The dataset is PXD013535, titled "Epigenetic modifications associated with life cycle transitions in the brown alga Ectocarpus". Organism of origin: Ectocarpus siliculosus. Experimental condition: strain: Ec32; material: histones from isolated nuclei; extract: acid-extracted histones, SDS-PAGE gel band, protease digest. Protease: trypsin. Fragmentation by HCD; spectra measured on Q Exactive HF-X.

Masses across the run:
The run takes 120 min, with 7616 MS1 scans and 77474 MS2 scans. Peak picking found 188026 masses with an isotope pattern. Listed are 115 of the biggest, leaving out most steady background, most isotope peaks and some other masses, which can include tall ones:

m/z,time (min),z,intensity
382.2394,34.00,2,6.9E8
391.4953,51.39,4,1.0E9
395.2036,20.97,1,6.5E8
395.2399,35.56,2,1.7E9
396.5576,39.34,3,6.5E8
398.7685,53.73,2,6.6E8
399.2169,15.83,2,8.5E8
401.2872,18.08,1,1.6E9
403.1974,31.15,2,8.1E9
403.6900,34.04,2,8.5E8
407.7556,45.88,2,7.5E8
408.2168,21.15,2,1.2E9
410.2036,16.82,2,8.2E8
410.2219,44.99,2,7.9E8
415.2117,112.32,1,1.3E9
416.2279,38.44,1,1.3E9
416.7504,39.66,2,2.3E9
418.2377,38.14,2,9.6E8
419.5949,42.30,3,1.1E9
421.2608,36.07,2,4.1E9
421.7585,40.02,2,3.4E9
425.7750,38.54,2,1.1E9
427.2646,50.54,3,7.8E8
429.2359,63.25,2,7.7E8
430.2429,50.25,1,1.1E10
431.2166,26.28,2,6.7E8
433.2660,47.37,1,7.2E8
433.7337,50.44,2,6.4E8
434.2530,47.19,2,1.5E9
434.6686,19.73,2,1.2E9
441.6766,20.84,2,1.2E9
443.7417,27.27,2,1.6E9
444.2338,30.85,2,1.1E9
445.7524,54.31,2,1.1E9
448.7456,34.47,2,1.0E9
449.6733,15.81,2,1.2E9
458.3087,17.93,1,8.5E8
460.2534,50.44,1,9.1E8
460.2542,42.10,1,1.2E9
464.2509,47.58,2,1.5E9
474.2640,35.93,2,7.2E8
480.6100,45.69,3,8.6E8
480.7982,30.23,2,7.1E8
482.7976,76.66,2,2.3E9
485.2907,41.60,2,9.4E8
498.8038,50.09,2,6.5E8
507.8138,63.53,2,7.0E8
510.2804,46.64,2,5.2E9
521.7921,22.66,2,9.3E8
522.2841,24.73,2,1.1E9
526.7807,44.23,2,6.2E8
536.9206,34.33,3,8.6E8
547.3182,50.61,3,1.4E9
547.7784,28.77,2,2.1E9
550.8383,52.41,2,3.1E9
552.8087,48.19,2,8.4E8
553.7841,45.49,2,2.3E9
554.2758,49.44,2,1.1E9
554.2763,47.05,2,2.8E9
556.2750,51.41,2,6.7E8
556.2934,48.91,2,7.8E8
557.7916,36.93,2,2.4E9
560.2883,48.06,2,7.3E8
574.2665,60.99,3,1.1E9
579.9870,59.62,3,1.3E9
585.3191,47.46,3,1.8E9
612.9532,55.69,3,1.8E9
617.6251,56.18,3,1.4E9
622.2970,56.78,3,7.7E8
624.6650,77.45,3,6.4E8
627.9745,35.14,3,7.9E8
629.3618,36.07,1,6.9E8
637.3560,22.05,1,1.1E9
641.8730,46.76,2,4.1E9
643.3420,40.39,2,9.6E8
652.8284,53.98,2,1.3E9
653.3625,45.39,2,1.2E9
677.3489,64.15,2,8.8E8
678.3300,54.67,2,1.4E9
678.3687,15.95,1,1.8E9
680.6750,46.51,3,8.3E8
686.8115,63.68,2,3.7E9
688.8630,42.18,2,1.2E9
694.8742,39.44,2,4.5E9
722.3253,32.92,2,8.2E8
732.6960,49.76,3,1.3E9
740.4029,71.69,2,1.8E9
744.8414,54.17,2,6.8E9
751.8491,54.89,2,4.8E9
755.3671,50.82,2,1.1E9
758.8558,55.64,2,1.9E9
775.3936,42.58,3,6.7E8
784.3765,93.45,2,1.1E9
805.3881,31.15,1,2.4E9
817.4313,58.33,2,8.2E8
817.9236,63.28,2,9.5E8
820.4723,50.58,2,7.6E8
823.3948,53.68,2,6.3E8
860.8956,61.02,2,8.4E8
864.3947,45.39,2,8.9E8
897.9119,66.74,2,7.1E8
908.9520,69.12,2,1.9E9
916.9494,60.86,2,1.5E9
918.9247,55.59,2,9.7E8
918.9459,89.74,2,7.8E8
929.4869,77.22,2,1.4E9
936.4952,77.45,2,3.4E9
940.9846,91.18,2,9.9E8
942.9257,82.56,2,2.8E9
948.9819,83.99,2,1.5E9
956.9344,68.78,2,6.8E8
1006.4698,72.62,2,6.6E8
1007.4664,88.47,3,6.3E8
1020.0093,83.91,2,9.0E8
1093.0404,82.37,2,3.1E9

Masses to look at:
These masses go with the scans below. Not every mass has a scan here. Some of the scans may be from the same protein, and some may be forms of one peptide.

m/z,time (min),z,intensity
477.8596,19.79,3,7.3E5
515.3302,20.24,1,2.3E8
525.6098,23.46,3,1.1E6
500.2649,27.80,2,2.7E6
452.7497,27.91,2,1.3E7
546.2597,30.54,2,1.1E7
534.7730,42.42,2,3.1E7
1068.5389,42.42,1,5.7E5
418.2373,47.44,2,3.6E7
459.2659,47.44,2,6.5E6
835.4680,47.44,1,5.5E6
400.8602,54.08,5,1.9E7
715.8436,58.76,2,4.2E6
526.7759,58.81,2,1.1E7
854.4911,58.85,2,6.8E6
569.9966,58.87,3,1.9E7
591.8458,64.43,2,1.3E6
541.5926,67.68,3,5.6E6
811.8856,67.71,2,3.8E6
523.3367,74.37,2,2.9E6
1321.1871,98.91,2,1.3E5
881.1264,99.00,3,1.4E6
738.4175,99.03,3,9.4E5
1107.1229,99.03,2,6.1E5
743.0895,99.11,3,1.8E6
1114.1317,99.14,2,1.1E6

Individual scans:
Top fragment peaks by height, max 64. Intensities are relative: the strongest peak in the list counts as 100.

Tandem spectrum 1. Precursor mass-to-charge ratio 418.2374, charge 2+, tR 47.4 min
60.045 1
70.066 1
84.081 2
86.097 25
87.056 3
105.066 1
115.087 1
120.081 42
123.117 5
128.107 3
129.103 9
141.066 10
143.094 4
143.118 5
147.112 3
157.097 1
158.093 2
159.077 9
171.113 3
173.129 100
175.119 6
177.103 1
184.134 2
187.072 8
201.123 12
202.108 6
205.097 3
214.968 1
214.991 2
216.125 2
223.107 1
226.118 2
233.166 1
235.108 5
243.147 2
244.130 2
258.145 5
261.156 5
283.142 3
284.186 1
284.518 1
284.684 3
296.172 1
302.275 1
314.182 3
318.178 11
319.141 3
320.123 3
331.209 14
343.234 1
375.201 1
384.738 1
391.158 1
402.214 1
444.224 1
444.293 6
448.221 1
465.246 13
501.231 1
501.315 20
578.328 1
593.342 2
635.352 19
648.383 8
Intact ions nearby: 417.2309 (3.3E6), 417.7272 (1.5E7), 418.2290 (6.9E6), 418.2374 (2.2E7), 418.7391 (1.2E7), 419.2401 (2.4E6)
Proposed sequence: SIGIFGNK
Match confidence: confident, 99%
Annotation: 147.112 -> y1 | 261.156 -> y2 | 318.178 -> y3 | 465.246 -> y4 | 578.328 -> y5 | 635.352 -> y6 | 201.123 -> b2 | 258.145 -> b3 | 129.103 -> y1-H2O | 243.147 -> y2-H2O | 244.130 -> y2-NH3 | 448.221 -> y4-NH3 | 60.045 -> a1 | 173.129 -> a2 | 143.118 -> int(IG-CO) | 171.113 -> int(IG) | 177.103 -> int(FG-CO) | 205.097 -> int(FG) | 319.141 -> int(FGN) | 375.201 -> int(GIFG) | 84.081 -> immonium K-NH3 | 86.097 -> immonium L/I | 87.056 -> immonium N | 120.081 -> immonium F

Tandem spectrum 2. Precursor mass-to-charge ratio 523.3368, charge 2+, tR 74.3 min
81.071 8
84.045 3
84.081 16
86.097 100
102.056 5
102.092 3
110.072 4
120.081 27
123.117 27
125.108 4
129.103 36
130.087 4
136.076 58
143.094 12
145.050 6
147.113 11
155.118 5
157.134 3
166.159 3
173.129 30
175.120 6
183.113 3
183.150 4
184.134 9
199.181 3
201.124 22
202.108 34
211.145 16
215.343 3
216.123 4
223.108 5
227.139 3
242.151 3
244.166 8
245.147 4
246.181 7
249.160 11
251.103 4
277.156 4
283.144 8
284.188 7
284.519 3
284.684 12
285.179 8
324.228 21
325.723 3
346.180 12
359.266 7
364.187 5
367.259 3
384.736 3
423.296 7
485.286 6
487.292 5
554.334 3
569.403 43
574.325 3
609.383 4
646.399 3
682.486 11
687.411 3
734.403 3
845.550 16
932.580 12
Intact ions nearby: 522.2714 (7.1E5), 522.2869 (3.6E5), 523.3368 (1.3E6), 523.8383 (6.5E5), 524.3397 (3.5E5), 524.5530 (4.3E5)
Proposed sequence: LSYLPLIVK
Match confidence: confident, 99%
Annotation: 147.113 -> y1 | 246.181 -> y2 | 359.266 -> y3 | 569.403 -> y5 | 682.486 -> y6 | 845.550 -> y7 | 932.580 -> y8 | 201.124 -> b2 | 364.187 -> b3 | 574.325 -> b5 | 687.411 -> b6 | 129.103 -> y1-H2O | 130.087 -> y1-NH3 | 183.113 -> b2-H2O | 346.180 -> b3-H2O | 173.129 -> a2 | 183.150 -> int(LP-CO) | 211.145 -> int(LP) | 223.108 -> int(SY-CO) | 249.160 -> int(YL-CO) | 251.103 -> int(SY) | 277.156 -> int(YL) | 324.228 -> int(LPL) | 423.296 -> int(PLIV) | 487.292 -> int(YLPL) | 84.081 -> immonium K-NH3 | 86.097 -> immonium L/I | 136.076 -> immonium Y

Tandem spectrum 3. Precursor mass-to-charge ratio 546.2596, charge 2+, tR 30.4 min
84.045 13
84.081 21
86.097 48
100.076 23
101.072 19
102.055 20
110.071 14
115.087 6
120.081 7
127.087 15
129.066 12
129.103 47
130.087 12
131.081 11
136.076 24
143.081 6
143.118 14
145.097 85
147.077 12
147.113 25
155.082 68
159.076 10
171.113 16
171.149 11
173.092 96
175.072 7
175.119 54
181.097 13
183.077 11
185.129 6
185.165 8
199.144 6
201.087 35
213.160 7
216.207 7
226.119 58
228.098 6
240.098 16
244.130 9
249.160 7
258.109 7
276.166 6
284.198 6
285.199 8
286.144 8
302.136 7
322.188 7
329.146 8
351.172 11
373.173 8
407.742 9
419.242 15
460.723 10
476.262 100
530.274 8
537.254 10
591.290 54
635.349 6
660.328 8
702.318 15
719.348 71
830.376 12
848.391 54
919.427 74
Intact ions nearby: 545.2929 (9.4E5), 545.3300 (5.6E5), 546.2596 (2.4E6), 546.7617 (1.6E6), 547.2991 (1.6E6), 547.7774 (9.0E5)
Proposed sequence: no confident match

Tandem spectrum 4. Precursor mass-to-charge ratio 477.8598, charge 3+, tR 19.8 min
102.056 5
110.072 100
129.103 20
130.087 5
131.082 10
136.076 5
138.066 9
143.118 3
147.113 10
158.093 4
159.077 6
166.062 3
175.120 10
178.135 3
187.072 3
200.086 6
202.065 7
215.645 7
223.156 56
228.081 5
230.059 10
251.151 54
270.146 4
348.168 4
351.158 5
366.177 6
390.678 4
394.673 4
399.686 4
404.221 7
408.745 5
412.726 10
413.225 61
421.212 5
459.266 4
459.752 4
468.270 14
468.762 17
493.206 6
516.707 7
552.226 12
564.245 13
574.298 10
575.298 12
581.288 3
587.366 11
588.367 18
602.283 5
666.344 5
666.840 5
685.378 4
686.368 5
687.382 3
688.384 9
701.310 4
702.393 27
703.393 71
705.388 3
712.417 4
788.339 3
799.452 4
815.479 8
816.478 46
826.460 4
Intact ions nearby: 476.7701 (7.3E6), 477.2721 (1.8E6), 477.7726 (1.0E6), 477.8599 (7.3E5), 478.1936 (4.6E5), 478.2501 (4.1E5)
Proposed sequence: unknown

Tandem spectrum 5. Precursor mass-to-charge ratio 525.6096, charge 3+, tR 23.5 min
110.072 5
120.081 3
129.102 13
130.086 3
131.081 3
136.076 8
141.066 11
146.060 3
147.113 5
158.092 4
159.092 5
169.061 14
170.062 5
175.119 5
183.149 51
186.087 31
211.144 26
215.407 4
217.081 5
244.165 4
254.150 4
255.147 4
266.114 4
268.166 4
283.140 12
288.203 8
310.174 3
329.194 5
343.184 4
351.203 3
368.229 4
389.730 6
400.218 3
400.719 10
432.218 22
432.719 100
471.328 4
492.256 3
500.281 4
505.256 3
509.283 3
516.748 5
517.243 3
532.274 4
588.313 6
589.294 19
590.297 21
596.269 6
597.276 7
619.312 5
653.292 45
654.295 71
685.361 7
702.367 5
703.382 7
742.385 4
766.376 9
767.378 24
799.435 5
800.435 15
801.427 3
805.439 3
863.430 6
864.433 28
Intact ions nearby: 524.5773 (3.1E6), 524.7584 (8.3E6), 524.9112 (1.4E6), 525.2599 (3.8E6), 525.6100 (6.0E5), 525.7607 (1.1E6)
Proposed sequence: NHRAPGSIGPGTTPGR
Match confidence: fairly confident, 90%
Annotation: 175.119 -> y1 | 329.194 -> y3 | 588.313 -> y6 | 685.361 -> y7 | 343.184 -> y7++ | 742.385 -> y8 | 158.092 -> y1-NH3 | 110.072 -> immonium H
Probably co-isolated: ANPLGGSSM(ox)AK (2+), giving 147.113 -> y1 | 186.087 -> b2 | 283.140 -> b3 | 596.269 -> y6 | 653.292 -> y7 | 766.376 -> y8 | 863.430 -> y9

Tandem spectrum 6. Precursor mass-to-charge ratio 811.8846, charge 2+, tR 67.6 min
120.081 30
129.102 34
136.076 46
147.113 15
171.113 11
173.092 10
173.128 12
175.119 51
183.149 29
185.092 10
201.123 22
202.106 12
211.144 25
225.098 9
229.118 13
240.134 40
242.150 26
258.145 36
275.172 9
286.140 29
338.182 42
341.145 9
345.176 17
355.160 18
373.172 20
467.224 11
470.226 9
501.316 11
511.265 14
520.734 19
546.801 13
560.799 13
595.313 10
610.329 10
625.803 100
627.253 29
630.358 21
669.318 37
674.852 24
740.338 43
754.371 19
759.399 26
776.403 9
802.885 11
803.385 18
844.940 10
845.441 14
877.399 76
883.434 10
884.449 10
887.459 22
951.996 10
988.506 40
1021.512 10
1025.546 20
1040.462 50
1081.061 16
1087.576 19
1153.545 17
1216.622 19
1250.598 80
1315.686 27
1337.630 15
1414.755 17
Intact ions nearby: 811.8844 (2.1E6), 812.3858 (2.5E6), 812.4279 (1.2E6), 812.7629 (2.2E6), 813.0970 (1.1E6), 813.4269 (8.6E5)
Proposed sequence: N(deam)GLSPLYHLC(cam)EYR
Match confidence: confident, 99%
Annotation: 175.119 -> y1 | 338.182 -> y2 | 467.224 -> y3 | 627.253 -> y4 | 740.338 -> y5 | 877.399 -> y6 | 1040.462 -> y7 | 520.734 -> y7++ | 1153.545 -> y8 | 1250.598 -> y9 | 625.803 -> y9++ | 1337.630 -> y10 | 669.318 -> y10++ | 754.371 -> y12++ | 286.140 -> b3 | 373.172 -> b4 | 470.226 -> b5 | 883.434 -> b8 | 355.160 -> b4-H2O | 258.145 -> a3 | 345.176 -> a4 | 802.885 -> precursor-H2O++ | 171.113 -> int(GL) | 173.128 -> int(LS-CO) | 183.149 -> int(PL-CO) | 185.092 -> int(SP) | 201.123 -> int(LS) | 211.144 -> int(PL) | 511.265 -> int(PLYH) | 136.076 -> immonium Y | 803.385 -> precursor-H2O++ isotope

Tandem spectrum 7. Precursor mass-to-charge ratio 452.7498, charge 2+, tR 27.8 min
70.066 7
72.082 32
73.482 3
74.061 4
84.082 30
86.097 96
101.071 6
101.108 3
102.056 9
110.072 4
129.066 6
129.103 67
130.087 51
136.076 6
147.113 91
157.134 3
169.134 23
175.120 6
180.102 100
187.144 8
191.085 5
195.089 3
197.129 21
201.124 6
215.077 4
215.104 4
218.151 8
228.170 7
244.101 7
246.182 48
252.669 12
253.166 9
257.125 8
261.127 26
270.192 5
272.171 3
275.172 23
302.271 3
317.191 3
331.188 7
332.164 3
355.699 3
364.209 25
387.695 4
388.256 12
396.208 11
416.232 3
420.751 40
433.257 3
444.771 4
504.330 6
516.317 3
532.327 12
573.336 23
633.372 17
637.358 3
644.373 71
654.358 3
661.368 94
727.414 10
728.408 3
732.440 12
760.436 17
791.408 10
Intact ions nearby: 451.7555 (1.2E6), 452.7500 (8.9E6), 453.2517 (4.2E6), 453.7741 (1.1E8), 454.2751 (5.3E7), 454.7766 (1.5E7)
Proposed sequence: LM(ox)AGQLGAK
Match confidence: confident, 99%
Annotation: 147.113 -> y1 | 218.151 -> y2 | 275.172 -> y3 | 388.256 -> y4 | 516.317 -> y5 | 573.336 -> y6 | 644.373 -> y7 | 791.408 -> y8 | 396.208 -> y8++ | 261.127 -> b2 | 332.164 -> b3 | 129.103 -> y1-H2O | 130.087 -> y1-NH3 | 201.124 -> y2-NH3 | 727.414 -> y8-CH4SO | 364.209 -> y8-CH4SO++ | 387.695 -> y8-NH3++ | 197.129 -> b2-CH4SO | 420.751 -> precursor-CH4SO++ | 257.125 -> int(AGQ) | 84.082 -> immonium K-NH3 | 86.097 -> immonium L/I | 101.071 -> immonium Q | 101.108 -> immonium K

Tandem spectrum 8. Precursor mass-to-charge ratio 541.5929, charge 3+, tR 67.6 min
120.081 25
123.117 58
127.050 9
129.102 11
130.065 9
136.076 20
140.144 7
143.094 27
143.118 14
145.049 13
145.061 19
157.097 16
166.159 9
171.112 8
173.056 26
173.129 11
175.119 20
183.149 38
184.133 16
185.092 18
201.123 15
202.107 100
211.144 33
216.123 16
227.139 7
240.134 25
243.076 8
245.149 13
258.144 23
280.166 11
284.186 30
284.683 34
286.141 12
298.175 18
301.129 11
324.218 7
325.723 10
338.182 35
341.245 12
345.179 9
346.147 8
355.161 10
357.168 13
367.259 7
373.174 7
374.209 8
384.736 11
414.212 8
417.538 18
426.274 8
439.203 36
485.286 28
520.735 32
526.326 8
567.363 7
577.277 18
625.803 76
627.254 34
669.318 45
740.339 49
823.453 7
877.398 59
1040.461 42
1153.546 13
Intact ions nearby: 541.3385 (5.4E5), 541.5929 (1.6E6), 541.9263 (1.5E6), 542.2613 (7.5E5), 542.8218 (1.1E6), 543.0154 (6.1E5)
Same neutral mass as scan 6, at another charge and at about the same time. Recurring here: that scan's y4, y5, y6, y7, y7++, y8, y9++ and y10++.
Proposed sequence: N(deam)GLSPLYHLC(cam)EYR
Match confidence: fairly confident, 95%
Annotation: 175.119 -> y1 | 338.182 -> y2 | 627.254 -> y4 | 740.339 -> y5 | 877.398 -> y6 | 439.203 -> y6++ | 1040.461 -> y7 | 520.735 -> y7++ | 1153.546 -> y8 | 577.277 -> y8++ | 625.803 -> y9++ | 669.318 -> y10++ | 173.056 -> b2 | 286.141 -> b3 | 373.174 -> b4 | 355.161 -> b4-H2O | 145.061 -> a2 | 258.144 -> a3 | 345.179 -> a4 | 143.118 -> int(GL-CO) | 157.097 -> int(SP-CO) | 171.112 -> int(GL) | 173.129 -> int(LS-CO) | 183.149 -> int(PL-CO) | 185.092 -> int(SP) | 201.123 -> int(LS) | 211.144 -> int(PL) | 280.166 -> int(LSP-H2O) | 298.175 -> int(LSP) | 301.129 -> int(YH) | 374.209 -> int(PLY) | 414.212 -> int(LYH) | 136.076 -> immonium Y

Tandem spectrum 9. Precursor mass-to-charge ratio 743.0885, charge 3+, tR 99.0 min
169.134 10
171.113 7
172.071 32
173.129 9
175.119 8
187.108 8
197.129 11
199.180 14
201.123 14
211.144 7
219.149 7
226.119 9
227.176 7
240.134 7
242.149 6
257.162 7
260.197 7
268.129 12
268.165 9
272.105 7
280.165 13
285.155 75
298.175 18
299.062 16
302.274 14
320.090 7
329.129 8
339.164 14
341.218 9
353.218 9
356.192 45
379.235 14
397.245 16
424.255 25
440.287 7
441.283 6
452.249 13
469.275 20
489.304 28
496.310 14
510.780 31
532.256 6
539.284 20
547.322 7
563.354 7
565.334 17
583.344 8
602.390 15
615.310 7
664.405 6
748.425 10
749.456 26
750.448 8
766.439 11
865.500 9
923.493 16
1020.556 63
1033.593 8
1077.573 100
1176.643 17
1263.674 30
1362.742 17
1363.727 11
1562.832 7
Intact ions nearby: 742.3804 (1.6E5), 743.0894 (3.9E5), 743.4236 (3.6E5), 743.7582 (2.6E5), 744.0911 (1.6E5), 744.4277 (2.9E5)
Proposed sequence: NGLALPVTVVSVGPC(pam)FITQLK
Match confidence: fairly confident, 90%
Annotation: 260.197 -> y2 | 489.304 -> y4 | 602.390 -> y5 | 749.456 -> y6 | 923.493 -> y7 | 1020.556 -> y8 | 510.780 -> y8++ | 1077.573 -> y9 | 539.284 -> y9++ | 1176.643 -> y10 | 1263.674 -> y11 | 1362.742 -> y12 | 172.071 -> b2 | 285.155 -> b3 | 356.192 -> b4 | 469.275 -> b5 | 766.439 -> b8 | 268.129 -> b3-NH3 | 339.164 -> b4-NH3 | 452.249 -> b5-NH3 | 748.425 -> b8-H2O | 1033.593 -> b11-H2O | 257.162 -> a3 | 441.283 -> a5 | 169.134 -> int(PV-CO) | 171.113 -> int(GL) | 173.129 -> int(VT-CO) | 187.108 -> int(VS) | 197.129 -> int(PV) | 201.123 -> int(VT) | 211.144 -> int(LP) | 242.149 -> int(QL) | 272.105 -> int(PC(pam)) | 280.165 -> int(PVT-H2O) | 298.175 -> int(PVT) | 329.129 -> int(GPC(pam)) | 397.245 -> int(PVTV) | 496.310 -> int(PVTVV) | 532.256 -> int(PC(pam)FI) | 583.344 -> int(PVTVVS)

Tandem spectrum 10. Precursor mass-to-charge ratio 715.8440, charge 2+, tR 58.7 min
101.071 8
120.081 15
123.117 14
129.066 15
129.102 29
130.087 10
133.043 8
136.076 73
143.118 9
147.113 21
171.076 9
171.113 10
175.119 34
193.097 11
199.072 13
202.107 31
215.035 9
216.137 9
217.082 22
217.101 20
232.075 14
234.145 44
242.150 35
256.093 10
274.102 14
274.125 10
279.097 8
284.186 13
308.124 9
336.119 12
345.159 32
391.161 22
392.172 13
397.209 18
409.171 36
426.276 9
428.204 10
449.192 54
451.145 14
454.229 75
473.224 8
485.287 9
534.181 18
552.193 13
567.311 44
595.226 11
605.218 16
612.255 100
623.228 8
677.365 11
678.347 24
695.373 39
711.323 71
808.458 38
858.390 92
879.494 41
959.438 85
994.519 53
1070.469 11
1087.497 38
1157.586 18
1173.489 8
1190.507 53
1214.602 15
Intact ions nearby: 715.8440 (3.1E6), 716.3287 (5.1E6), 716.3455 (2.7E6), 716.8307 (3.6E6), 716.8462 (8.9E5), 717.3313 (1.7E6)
Proposed sequence: TN(deam)GYDAIQIGYSK
Match confidence: confident, 98%
Annotation: 147.113 -> y1 | 234.145 -> y2 | 397.209 -> y3 | 454.229 -> y4 | 567.311 -> y5 | 695.373 -> y6 | 808.458 -> y7 | 879.494 -> y8 | 994.519 -> y9 | 1157.586 -> y10 | 1214.602 -> y11 | 217.082 -> b2 | 274.102 -> b3 | 552.193 -> b5 | 623.228 -> b6 | 129.102 -> y1-H2O | 130.087 -> y1-NH3 | 216.137 -> y2-H2O | 677.365 -> y6-H2O | 678.347 -> y6-NH3 | 199.072 -> b2-H2O | 256.093 -> b3-H2O | 534.181 -> b5-H2O | 605.218 -> b6-H2O | 959.438 -> b9-H2O | 143.118 -> int(IG-CO) | 171.113 -> int(IG) | 242.150 -> int(IQ) | 279.097 -> int(YD) | 308.124 -> int(GYS) | 336.119 -> int(N(deam)GY) | 451.145 -> int(N(deam)GYD) | 101.071 -> immonium Q | 136.076 -> immonium Y

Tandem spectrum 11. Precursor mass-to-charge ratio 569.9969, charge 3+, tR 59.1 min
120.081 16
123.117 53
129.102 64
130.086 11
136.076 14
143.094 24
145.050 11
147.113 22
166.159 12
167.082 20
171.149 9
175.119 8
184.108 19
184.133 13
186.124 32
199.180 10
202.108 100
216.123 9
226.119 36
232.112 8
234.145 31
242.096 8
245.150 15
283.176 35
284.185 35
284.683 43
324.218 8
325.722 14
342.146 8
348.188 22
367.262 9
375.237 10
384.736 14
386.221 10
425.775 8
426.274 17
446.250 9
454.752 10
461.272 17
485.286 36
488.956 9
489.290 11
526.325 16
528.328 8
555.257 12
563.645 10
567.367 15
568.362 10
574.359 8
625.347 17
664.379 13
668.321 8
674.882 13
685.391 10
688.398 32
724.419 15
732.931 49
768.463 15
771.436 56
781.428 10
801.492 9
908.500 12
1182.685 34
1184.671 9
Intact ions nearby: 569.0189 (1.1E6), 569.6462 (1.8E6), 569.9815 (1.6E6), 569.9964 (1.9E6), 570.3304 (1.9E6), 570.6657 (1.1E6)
Proposed sequence: GSVPGKPGNLLNIINSK
Match confidence: confident, 99%
Annotation: 147.113 -> y1 | 234.145 -> y2 | 348.188 -> y3 | 461.272 -> y4 | 574.359 -> y5 | 688.398 -> y6 | 801.492 -> y7 | 1182.685 -> y11 | 732.931 -> y14++ | 488.956 -> y14+++ | 129.102 -> y1-H2O | 130.086 -> y1-NH3 | 724.419 -> y14-NH3++ | 226.119 -> b3-H2O | 283.176 -> int(PGK) | 489.290 -> y14+++ isotope

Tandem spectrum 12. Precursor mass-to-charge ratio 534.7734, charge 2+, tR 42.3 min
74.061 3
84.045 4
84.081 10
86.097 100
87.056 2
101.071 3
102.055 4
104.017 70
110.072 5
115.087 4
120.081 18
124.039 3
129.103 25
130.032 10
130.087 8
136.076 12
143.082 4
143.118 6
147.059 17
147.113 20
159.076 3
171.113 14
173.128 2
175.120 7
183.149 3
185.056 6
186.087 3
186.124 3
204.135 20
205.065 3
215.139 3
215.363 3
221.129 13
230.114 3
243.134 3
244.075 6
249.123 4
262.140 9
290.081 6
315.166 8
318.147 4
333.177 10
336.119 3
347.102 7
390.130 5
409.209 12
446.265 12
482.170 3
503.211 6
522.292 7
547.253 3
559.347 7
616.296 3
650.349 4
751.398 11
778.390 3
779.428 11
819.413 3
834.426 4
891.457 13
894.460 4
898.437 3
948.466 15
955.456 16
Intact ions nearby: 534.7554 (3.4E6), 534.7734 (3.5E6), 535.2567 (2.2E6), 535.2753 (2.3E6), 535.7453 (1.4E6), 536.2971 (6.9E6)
Proposed sequence: IGM(ox)TQIFDK
Match confidence: confident, 99%
Annotation: 147.113 -> y1 | 262.140 -> y2 | 409.209 -> y3 | 522.292 -> y4 | 650.349 -> y5 | 751.398 -> y6 | 898.437 -> y7 | 955.456 -> y8 | 171.113 -> b2 | 318.147 -> b3 | 547.253 -> b5 | 129.103 -> y1-H2O | 130.087 -> y1-NH3 | 891.457 -> y8-CH4SO | 143.118 -> a2 | 74.061 -> immonium T | 84.045 -> immonium Q-NH3 | 84.081 -> immonium K-NH3 | 86.097 -> immonium L/I | 101.071 -> immonium Q | 120.081 -> immonium F

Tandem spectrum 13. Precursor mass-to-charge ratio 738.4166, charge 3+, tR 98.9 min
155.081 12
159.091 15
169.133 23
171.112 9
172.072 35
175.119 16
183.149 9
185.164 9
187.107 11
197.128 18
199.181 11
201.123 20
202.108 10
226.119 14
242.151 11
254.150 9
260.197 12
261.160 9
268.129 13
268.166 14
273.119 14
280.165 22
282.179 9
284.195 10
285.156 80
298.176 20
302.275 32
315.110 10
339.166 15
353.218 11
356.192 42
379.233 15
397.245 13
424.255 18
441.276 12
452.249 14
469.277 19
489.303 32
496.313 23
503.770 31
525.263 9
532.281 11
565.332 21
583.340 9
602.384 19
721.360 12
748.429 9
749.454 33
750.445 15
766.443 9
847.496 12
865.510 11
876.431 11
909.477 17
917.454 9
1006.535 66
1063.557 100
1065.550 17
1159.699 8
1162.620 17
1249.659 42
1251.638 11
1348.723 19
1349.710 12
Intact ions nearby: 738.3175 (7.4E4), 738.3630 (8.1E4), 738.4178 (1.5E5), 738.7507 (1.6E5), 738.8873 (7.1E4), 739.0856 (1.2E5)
Against scan 9, this peptide measures about 14.02 Da lighter. Shared peaks include scan 9's b3, b4, b5, b8, y2, y4, y5 and y6. Shifted by that mass, divided by the ion's charge: that scan's y7 to 909.477, y8 to 1006.535, y8++ to 503.770, y9 to 1063.557, y9++ to 532.281.
Proposed sequence: NGLALPVTVVSVGPC(cam)FITQLK
Match confidence: confident, 99%
Annotation: 260.197 -> y2 | 489.303 -> y4 | 602.384 -> y5 | 749.454 -> y6 | 909.477 -> y7 | 1006.535 -> y8 | 503.770 -> y8++ | 1063.557 -> y9 | 532.281 -> y9++ | 1162.620 -> y10 | 1249.659 -> y11 | 1348.723 -> y12 | 172.072 -> b2 | 285.156 -> b3 | 356.192 -> b4 | 469.277 -> b5 | 766.443 -> b8 | 865.510 -> b9 | 268.129 -> b3-NH3 | 339.166 -> b4-NH3 | 452.249 -> b5-NH3 | 748.429 -> b8-H2O | 847.496 -> b9-H2O | 155.081 -> int(GP) | 169.133 -> int(PV-CO) | 171.112 -> int(GL) | 187.107 -> int(VS) | 197.128 -> int(PV) | 201.123 -> int(VT) | 242.151 -> int(QL) | 254.150 -> int(VGP) | 261.160 -> int(FI) | 280.165 -> int(PVT-H2O) | 282.179 -> int(ALP) | 298.176 -> int(PVT) | 315.110 -> int(GPC(cam)) | 397.245 -> int(PVTV) | 496.313 -> int(PVTVV) | 583.340 -> int(PVTVVS)

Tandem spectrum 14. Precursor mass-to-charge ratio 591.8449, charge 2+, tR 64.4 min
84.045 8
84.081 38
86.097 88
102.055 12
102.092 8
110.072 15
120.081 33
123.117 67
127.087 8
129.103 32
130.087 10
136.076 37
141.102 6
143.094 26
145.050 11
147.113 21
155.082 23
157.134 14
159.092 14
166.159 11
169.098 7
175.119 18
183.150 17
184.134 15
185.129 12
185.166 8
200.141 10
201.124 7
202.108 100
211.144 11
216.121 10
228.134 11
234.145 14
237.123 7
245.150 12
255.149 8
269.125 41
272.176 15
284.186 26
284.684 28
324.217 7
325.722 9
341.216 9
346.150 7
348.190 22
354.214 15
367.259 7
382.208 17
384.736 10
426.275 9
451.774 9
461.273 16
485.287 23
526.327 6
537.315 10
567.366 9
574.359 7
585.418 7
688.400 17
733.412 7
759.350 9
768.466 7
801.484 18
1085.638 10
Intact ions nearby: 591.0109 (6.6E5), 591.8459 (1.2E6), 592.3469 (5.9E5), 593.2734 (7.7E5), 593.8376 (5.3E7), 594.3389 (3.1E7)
Compared with scan 11, the neutral mass is about 525.29 Da lighter. Shared peaks include that scan's y1, y2, y3, y4, y5, y6 and y7.
Proposed sequence: PGNLLNIINSK
Match confidence: confident, 99%
Annotation: 147.113 -> y1 | 234.145 -> y2 | 348.190 -> y3 | 461.273 -> y4 | 574.359 -> y5 | 688.400 -> y6 | 801.484 -> y7 | 1085.638 -> y10 | 155.082 -> b2 | 269.125 -> b3 | 382.208 -> b4 | 129.103 -> y1-H2O | 130.087 -> y1-NH3 | 127.087 -> a2 | 354.214 -> a4 | 341.216 -> int(NLL) | 84.081 -> immonium K-NH3 | 86.097 -> immonium L/I

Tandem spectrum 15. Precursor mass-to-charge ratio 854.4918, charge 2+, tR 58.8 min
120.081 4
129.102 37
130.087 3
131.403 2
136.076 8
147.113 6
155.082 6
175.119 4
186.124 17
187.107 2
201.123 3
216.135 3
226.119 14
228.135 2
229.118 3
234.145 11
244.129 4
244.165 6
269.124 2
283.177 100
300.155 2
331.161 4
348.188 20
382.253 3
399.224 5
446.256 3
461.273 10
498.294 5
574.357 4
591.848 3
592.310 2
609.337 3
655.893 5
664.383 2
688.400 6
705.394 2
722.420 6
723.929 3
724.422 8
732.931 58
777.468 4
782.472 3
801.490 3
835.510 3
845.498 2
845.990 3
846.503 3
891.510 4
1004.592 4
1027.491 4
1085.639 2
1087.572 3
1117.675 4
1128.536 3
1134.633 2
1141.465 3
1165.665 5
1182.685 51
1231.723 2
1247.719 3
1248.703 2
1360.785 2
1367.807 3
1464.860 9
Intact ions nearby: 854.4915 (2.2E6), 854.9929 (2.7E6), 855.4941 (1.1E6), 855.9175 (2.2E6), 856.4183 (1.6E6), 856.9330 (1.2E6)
The same neutral mass as scan 11, at another charge and at about the same time. The peaks in common include scan 11's y2, y3, y4, y5, y6, y7, y11 and y14++.
Proposed sequence: GSVPGKPGNLLNIINSK
Match confidence: confident, 99%
Annotation: 147.113 -> y1 | 234.145 -> y2 | 348.188 -> y3 | 461.273 -> y4 | 574.357 -> y5 | 688.400 -> y6 | 801.490 -> y7 | 1085.639 -> y10 | 1182.685 -> y11 | 591.848 -> y11++ | 655.893 -> y12++ | 1367.807 -> y13 | 1464.860 -> y14 | 732.931 -> y14++ | 782.472 -> y15++ | 244.129 -> b3 | 1134.633 -> b12 | 1247.719 -> b13 | 1360.785 -> b14 | 129.102 -> y1-H2O | 130.087 -> y1-NH3 | 331.161 -> y3-NH3 | 1165.665 -> y11-NH3 | 723.929 -> y14-H2O++ | 724.422 -> y14-NH3++ | 226.119 -> b3-H2O | 216.135 -> a3 | 155.082 -> int(PG) | 186.124 -> int(GK) | 187.107 -> int(SV) | 228.135 -> int(NL) | 269.124 -> int(PGN) | 283.177 -> int(PGK) | 609.337 -> int(PGNLLN)

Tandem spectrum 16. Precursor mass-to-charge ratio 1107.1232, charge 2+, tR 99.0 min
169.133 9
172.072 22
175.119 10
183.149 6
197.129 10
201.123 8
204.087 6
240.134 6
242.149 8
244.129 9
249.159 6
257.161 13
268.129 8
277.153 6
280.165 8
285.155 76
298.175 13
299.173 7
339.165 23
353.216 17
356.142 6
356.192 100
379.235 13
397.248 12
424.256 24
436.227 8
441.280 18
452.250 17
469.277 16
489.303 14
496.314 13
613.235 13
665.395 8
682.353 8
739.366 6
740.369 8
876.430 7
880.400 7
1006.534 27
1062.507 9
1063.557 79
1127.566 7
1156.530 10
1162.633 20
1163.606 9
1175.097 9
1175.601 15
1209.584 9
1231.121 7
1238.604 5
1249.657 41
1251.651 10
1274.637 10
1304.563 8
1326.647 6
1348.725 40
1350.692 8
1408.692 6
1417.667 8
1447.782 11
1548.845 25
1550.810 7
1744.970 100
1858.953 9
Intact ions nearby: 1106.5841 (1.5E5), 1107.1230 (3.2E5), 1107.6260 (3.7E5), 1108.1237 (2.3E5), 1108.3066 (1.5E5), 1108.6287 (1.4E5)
Same neutral mass as scan 13, in a different charge state and at about the same time. The peaks in common include scan 13's b4, b5, y4, y8, y9, y10, y11 and y12.
Proposed sequence: NGLALPVTVVSVGPC(cam)FITQLK
Match confidence: confident, 99%
Annotation: 489.303 -> y4 | 1006.534 -> y8 | 1063.557 -> y9 | 1162.633 -> y10 | 1249.657 -> y11 | 1348.725 -> y12 | 1447.782 -> y13 | 1548.845 -> y14 | 1744.970 -> y16 | 172.072 -> b2 | 285.155 -> b3 | 356.192 -> b4 | 469.277 -> b5 | 665.395 -> b7 | 268.129 -> b3-NH3 | 339.165 -> b4-NH3 | 452.250 -> b5-NH3 | 257.161 -> a3 | 441.280 -> a5 | 169.133 -> int(PV-CO) | 197.129 -> int(PV) | 201.123 -> int(VT) | 242.149 -> int(QL) | 244.129 -> int(SVG) | 280.165 -> int(PVT-H2O) | 298.175 -> int(PVT) | 496.314 -> int(PVTVV)

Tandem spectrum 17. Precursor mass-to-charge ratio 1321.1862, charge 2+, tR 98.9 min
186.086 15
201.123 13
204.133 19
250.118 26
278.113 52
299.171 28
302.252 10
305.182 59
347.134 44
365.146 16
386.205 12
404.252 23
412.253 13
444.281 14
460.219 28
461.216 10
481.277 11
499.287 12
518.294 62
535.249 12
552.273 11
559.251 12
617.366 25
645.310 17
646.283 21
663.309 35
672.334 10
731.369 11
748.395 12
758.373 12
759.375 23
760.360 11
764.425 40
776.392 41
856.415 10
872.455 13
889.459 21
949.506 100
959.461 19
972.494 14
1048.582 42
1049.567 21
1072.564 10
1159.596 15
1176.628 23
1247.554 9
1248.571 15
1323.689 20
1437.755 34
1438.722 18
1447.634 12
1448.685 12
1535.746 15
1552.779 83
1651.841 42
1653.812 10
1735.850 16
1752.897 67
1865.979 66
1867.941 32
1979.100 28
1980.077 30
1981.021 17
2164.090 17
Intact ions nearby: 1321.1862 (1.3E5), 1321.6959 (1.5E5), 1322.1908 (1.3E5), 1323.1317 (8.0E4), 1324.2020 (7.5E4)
Proposed sequence: NYSLGQILTVDNFQVGQFVNVTGK
Match confidence: confident, 99%
Annotation: 204.133 -> y2 | 305.182 -> y3 | 404.252 -> y4 | 518.294 -> y5 | 617.366 -> y6 | 764.425 -> y7 | 949.506 -> y9 | 1048.582 -> y10 | 1176.628 -> y11 | 1323.689 -> y12 | 1437.755 -> y13 | 1552.779 -> y14 | 1651.841 -> y15 | 1752.897 -> y16 | 1865.979 -> y17 | 278.113 -> b2 | 365.146 -> b3 | 535.249 -> b5 | 663.309 -> b6 | 776.392 -> b7 | 1159.596 -> y11-NH3 | 1535.746 -> y14-NH3 | 1735.850 -> y16-NH3 | 347.134 -> b3-H2O | 460.219 -> b4-H2O | 645.310 -> b6-H2O | 646.283 -> b6-NH3 | 758.373 -> b7-H2O | 759.375 -> b7-NH3 | 872.455 -> b8-NH3 | 1072.564 -> b10-NH3 | 1448.685 -> b13-NH3 | 250.118 -> a2 | 748.395 -> a7 | 186.086 -> int(GQ) | 201.123 -> int(SL) | 299.171 -> int(LGQ) | 386.205 -> int(SLGQ) | 412.253 -> int(LGQI)

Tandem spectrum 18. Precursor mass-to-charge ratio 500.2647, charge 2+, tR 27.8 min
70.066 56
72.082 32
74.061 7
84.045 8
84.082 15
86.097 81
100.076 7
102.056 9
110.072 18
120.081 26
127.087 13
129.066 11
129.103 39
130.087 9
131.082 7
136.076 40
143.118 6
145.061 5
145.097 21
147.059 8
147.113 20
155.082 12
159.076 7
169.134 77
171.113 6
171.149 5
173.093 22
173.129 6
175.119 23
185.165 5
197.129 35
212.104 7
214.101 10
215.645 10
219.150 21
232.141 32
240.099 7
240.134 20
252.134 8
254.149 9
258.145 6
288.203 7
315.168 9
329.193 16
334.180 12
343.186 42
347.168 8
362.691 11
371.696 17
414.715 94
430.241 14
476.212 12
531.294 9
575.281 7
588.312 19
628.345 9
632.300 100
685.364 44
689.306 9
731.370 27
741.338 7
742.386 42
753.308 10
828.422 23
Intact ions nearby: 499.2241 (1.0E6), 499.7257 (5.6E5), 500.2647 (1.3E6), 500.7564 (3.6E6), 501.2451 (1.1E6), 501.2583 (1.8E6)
Compared with scan 5, the neutral mass is about 575.29 Da lighter. The peaks in common include that scan's y1, y3, y6, y7, y7++ and y8.
Proposed sequence: GSIGPGTTPGR
Match confidence: confident, 99%
Annotation: 175.119 -> y1 | 232.141 -> y2 | 329.193 -> y3 | 430.241 -> y4 | 531.294 -> y5 | 588.312 -> y6 | 685.364 -> y7 | 343.186 -> y7++ | 742.386 -> y8 | 371.696 -> y8++ | 145.061 -> b2 | 258.145 -> b3 | 315.168 -> b4 | 334.180 -> y7-H2O++ | 362.691 -> y8-H2O++ | 240.134 -> b3-H2O | 212.104 -> int(GPG) | 70.066 -> immonium P | 74.061 -> immonium T | 86.097 -> immonium L/I

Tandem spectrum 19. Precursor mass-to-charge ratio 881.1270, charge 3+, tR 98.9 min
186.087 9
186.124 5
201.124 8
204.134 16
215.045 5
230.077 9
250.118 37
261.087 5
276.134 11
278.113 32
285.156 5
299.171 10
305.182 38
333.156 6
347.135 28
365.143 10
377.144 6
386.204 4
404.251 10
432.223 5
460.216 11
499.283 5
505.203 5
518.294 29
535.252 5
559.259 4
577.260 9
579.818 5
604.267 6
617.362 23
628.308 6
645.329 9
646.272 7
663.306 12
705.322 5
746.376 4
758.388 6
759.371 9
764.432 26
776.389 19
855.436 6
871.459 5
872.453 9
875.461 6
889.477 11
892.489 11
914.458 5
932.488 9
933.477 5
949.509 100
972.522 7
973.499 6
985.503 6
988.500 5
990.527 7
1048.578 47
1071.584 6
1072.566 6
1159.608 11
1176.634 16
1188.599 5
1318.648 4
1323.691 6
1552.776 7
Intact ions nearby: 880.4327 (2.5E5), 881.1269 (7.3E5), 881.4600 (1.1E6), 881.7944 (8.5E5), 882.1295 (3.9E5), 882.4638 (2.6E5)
Same neutral mass as scan 17, in a different charge state and at about the same time. Shared peaks include that scan's y5, y6, y7, y9, y10, y11, y12 and y14.
Proposed sequence: NYSLGQILTVDNFQVGQFVNVTGK
Match confidence: confident, 99%
Annotation: 204.134 -> y2 | 305.182 -> y3 | 404.251 -> y4 | 518.294 -> y5 | 617.362 -> y6 | 764.432 -> y7 | 892.489 -> y8 | 949.509 -> y9 | 1048.578 -> y10 | 1176.634 -> y11 | 1323.691 -> y12 | 1552.776 -> y14 | 278.113 -> b2 | 365.143 -> b3 | 535.252 -> b5 | 663.306 -> b6 | 776.389 -> b7 | 889.477 -> b8 | 990.527 -> b9 | 1318.648 -> b12 | 186.124 -> y2-H2O | 932.488 -> y9-NH3 | 1159.608 -> y11-NH3 | 579.818 -> y11-H2O++ | 261.087 -> b2-NH3 | 347.135 -> b3-H2O | 460.216 -> b4-H2O | 758.388 -> b7-H2O | 759.371 -> b7-NH3 | 871.459 -> b8-H2O | 872.453 -> b8-NH3 | 972.522 -> b9-H2O | 973.499 -> b9-NH3 | 1071.584 -> b10-H2O | 1072.566 -> b10-NH3 | 250.118 -> a2 | 186.087 -> int(GQ) | 201.124 -> int(SL) | 230.077 -> int(DN) | 276.134 -> int(FQ) | 285.156 -> int(QVG) | 299.171 -> int(LGQ) | 333.156 -> int(GQF) | 377.144 -> int(DNF) | 386.204 -> int(SLGQ) | 432.223 -> int(FQVG) | 505.203 -> int(DNFQ)

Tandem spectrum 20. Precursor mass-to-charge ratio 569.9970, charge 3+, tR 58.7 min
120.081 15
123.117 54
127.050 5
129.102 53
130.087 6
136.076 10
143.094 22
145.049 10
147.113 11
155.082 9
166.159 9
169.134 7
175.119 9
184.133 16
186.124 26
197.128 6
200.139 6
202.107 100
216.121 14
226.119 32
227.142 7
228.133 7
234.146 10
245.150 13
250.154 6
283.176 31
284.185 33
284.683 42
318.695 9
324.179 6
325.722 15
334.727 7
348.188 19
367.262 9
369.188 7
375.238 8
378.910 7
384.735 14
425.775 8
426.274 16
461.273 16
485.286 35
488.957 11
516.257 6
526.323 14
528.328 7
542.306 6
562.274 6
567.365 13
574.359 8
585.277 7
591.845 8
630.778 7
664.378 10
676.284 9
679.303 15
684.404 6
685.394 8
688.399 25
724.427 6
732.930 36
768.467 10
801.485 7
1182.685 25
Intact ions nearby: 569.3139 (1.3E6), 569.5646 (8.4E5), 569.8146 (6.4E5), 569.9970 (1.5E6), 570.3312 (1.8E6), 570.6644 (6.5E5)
Same neutral mass as scan 15, in a different charge state and at about the same time. The peaks in common include that scan's y3, y4, y5, y6, y7, y11, y11++ and y14++.
Proposed sequence: GSVPGKPGNLLNIINSK
Match confidence: confident, 99%
Annotation: 147.113 -> y1 | 234.146 -> y2 | 348.188 -> y3 | 461.273 -> y4 | 574.359 -> y5 | 688.399 -> y6 | 801.485 -> y7 | 1182.685 -> y11 | 591.845 -> y11++ | 684.404 -> y13++ | 732.930 -> y14++ | 488.957 -> y14+++ | 129.102 -> y1-H2O | 130.087 -> y1-NH3 | 127.050 -> b2-H2O | 226.119 -> b3-H2O | 283.176 -> int(PGK)

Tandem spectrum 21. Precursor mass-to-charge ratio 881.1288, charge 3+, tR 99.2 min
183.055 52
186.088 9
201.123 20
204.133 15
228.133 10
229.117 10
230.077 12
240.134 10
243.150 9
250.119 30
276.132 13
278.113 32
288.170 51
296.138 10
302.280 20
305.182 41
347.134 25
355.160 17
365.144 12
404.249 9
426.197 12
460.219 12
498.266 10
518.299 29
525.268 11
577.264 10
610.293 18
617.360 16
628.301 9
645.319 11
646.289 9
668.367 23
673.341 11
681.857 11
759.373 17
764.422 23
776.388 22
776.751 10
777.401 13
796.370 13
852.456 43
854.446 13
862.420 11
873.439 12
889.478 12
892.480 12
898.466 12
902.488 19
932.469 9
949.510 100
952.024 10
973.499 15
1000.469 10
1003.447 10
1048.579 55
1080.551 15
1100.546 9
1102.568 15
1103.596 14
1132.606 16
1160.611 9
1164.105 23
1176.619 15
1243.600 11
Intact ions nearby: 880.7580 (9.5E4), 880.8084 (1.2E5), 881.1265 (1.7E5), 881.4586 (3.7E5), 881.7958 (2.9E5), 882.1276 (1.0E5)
Same precursor as scan 19 and at about the same time. Shared peaks include scan 19's y4, y5, y6, y7, y8, y9, y10 and y11.
Proposed sequence: NYSLGQILTVDNFQVGQFVNVTGK
Match confidence: confident, 99%
Annotation: 204.133 -> y2 | 305.182 -> y3 | 404.249 -> y4 | 518.299 -> y5 | 617.360 -> y6 | 764.422 -> y7 | 892.480 -> y8 | 949.510 -> y9 | 1048.579 -> y10 | 1176.619 -> y11 | 278.113 -> b2 | 365.144 -> b3 | 776.388 -> b7 | 889.478 -> b8 | 932.469 -> y9-NH3 | 347.134 -> b3-H2O | 460.219 -> b4-H2O | 646.289 -> b6-NH3 | 759.373 -> b7-NH3 | 973.499 -> b9-NH3 | 250.119 -> a2 | 186.088 -> int(GQ) | 201.123 -> int(SL) | 228.133 -> int(QV) | 230.077 -> int(DN) | 276.132 -> int(FQ)

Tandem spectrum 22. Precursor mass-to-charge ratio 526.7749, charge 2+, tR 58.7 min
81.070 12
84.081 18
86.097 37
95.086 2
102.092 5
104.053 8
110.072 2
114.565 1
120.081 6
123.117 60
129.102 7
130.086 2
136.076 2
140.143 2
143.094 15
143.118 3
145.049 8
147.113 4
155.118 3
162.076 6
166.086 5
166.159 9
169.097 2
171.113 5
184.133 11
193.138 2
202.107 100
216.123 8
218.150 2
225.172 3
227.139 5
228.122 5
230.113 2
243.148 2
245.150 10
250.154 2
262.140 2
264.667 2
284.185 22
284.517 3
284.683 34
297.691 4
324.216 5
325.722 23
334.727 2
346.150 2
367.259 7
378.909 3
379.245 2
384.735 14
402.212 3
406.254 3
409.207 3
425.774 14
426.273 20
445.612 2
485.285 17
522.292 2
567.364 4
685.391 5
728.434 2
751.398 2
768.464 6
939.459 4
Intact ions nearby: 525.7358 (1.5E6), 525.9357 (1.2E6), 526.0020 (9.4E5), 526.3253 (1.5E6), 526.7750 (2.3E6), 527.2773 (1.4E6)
Relative to scan 12, this peptide measures about 16.00 Da lighter. The peaks in common include scan 12's b2, y1, y2, y3, y4 and y6. Moved by the same mass: scan 12's y8 to 939.459.
Proposed sequence: IGMTQIFDK
Match confidence: fairly confident, 90%
Annotation: 147.113 -> y1 | 262.140 -> y2 | 409.207 -> y3 | 522.292 -> y4 | 751.398 -> y6 | 939.459 -> y8 | 171.113 -> b2 | 129.102 -> y1-H2O | 130.086 -> y1-NH3 | 143.118 -> a2 | 84.081 -> immonium K-NH3 | 86.097 -> immonium L/I | 104.053 -> immonium M | 120.081 -> immonium F

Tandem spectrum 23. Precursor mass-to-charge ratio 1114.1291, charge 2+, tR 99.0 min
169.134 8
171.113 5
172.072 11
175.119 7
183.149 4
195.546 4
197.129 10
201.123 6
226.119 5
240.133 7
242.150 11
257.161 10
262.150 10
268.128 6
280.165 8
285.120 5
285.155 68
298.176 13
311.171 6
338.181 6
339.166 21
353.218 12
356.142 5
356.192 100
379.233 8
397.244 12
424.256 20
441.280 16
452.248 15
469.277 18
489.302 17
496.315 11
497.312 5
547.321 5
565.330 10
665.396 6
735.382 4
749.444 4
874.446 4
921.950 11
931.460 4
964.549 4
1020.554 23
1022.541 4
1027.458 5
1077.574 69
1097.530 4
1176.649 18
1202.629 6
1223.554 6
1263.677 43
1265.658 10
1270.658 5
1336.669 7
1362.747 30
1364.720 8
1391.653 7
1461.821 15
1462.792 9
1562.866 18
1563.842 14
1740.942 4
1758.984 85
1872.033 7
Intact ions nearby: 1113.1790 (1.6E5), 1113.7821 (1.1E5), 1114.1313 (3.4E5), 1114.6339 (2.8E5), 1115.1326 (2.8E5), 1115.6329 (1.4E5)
Same neutral mass as scan 9, at another charge and at about the same time. Shared peaks include scan 9's b4, b5, y4, y8, y9, y10, y11 and y12.
Proposed sequence: NGLALPVTVVSVGPC(pam)FITQLK
Match confidence: leaning, 70%
Annotation: 489.302 -> y4 | 1020.554 -> y8 | 1077.574 -> y9 | 1176.649 -> y10 | 1263.677 -> y11 | 1362.747 -> y12 | 1461.821 -> y13 | 1562.866 -> y14 | 1758.984 -> y16 | 172.072 -> b2 | 285.155 -> b3 | 356.192 -> b4 | 469.277 -> b5 | 665.396 -> b7 | 268.128 -> b3-NH3 | 338.181 -> b4-H2O | 339.166 -> b4-NH3 | 452.248 -> b5-NH3 | 257.161 -> a3 | 441.280 -> a5 | 169.134 -> int(PV-CO) | 171.113 -> int(GL) | 197.129 -> int(PV) | 201.123 -> int(VT) | 242.150 -> int(QL) | 280.165 -> int(PVT-H2O) | 298.176 -> int(PVT) | 397.244 -> int(PVTV) | 496.315 -> int(PVTVV)

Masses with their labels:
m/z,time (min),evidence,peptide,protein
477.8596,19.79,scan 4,no label,-
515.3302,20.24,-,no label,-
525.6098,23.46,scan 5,NHRAPGSIGPGTTPGR,rpl3
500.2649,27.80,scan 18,GSIGPGTTPGR,rpl3
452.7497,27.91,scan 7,LM(ox)AGQLGAK,rpl3
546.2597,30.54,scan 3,no label,-
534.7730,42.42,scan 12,IGM(ox)TQIFDK,rpl3
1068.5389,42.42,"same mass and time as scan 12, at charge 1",IGM(ox)TQIFDK,rpl3
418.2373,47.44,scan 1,SIGIFGNK,rpl3
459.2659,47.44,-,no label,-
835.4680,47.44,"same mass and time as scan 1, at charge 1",SIGIFGNK,rpl3
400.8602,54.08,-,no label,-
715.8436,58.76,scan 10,TN(deam)GYDAIQIGYSK,rpl3
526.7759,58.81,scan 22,IGMTQIFDK,rpl3
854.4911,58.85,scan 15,GSVPGKPGNLLNIINSK,rpl3
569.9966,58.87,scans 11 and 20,GSVPGKPGNLLNIINSK,rpl3
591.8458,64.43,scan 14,PGNLLNIINSK,rpl3
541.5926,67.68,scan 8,N(deam)GLSPLYHLC(cam)EYR,rpl3
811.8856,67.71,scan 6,N(deam)GLSPLYHLC(cam)EYR,rpl3
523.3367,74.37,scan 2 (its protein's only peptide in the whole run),LSYLPLIVK,Dihydrolipoamide acetyltransferase component of pyruvate dehydrogenase complex (D7FZ94) (rests on one peptide)
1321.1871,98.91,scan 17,NYSLGQILTVDNFQVGQFVNVTGK,rpl3
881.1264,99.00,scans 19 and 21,NYSLGQILTVDNFQVGQFVNVTGK,rpl3
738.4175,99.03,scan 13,NGLALPVTVVSVGPC(cam)FITQLK,rpl3
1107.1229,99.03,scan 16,NGLALPVTVVSVGPC(cam)FITQLK,rpl3
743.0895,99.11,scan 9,NGLALPVTVVSVGPC(pam)FITQLK,rpl3
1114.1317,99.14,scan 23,NGLALPVTVVSVGPC(pam)FITQLK (uncertain),"rpl3, if the peptide is right"

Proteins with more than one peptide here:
- Scans 1, 5, 6, 7, 8, 9, 10, 11, 12, 13, 14, 15, 16, 17, 18, 19, 20, 21 and 22: 11 peptides of Large ribosomal subunit protein uL3c (rpl3, D1J752). These scans cover residues 2-39, 43-55, 72-84, 90-113, 139-154, 160-168 and 191-207 of its 207 residues. Scan 23 may belong here too.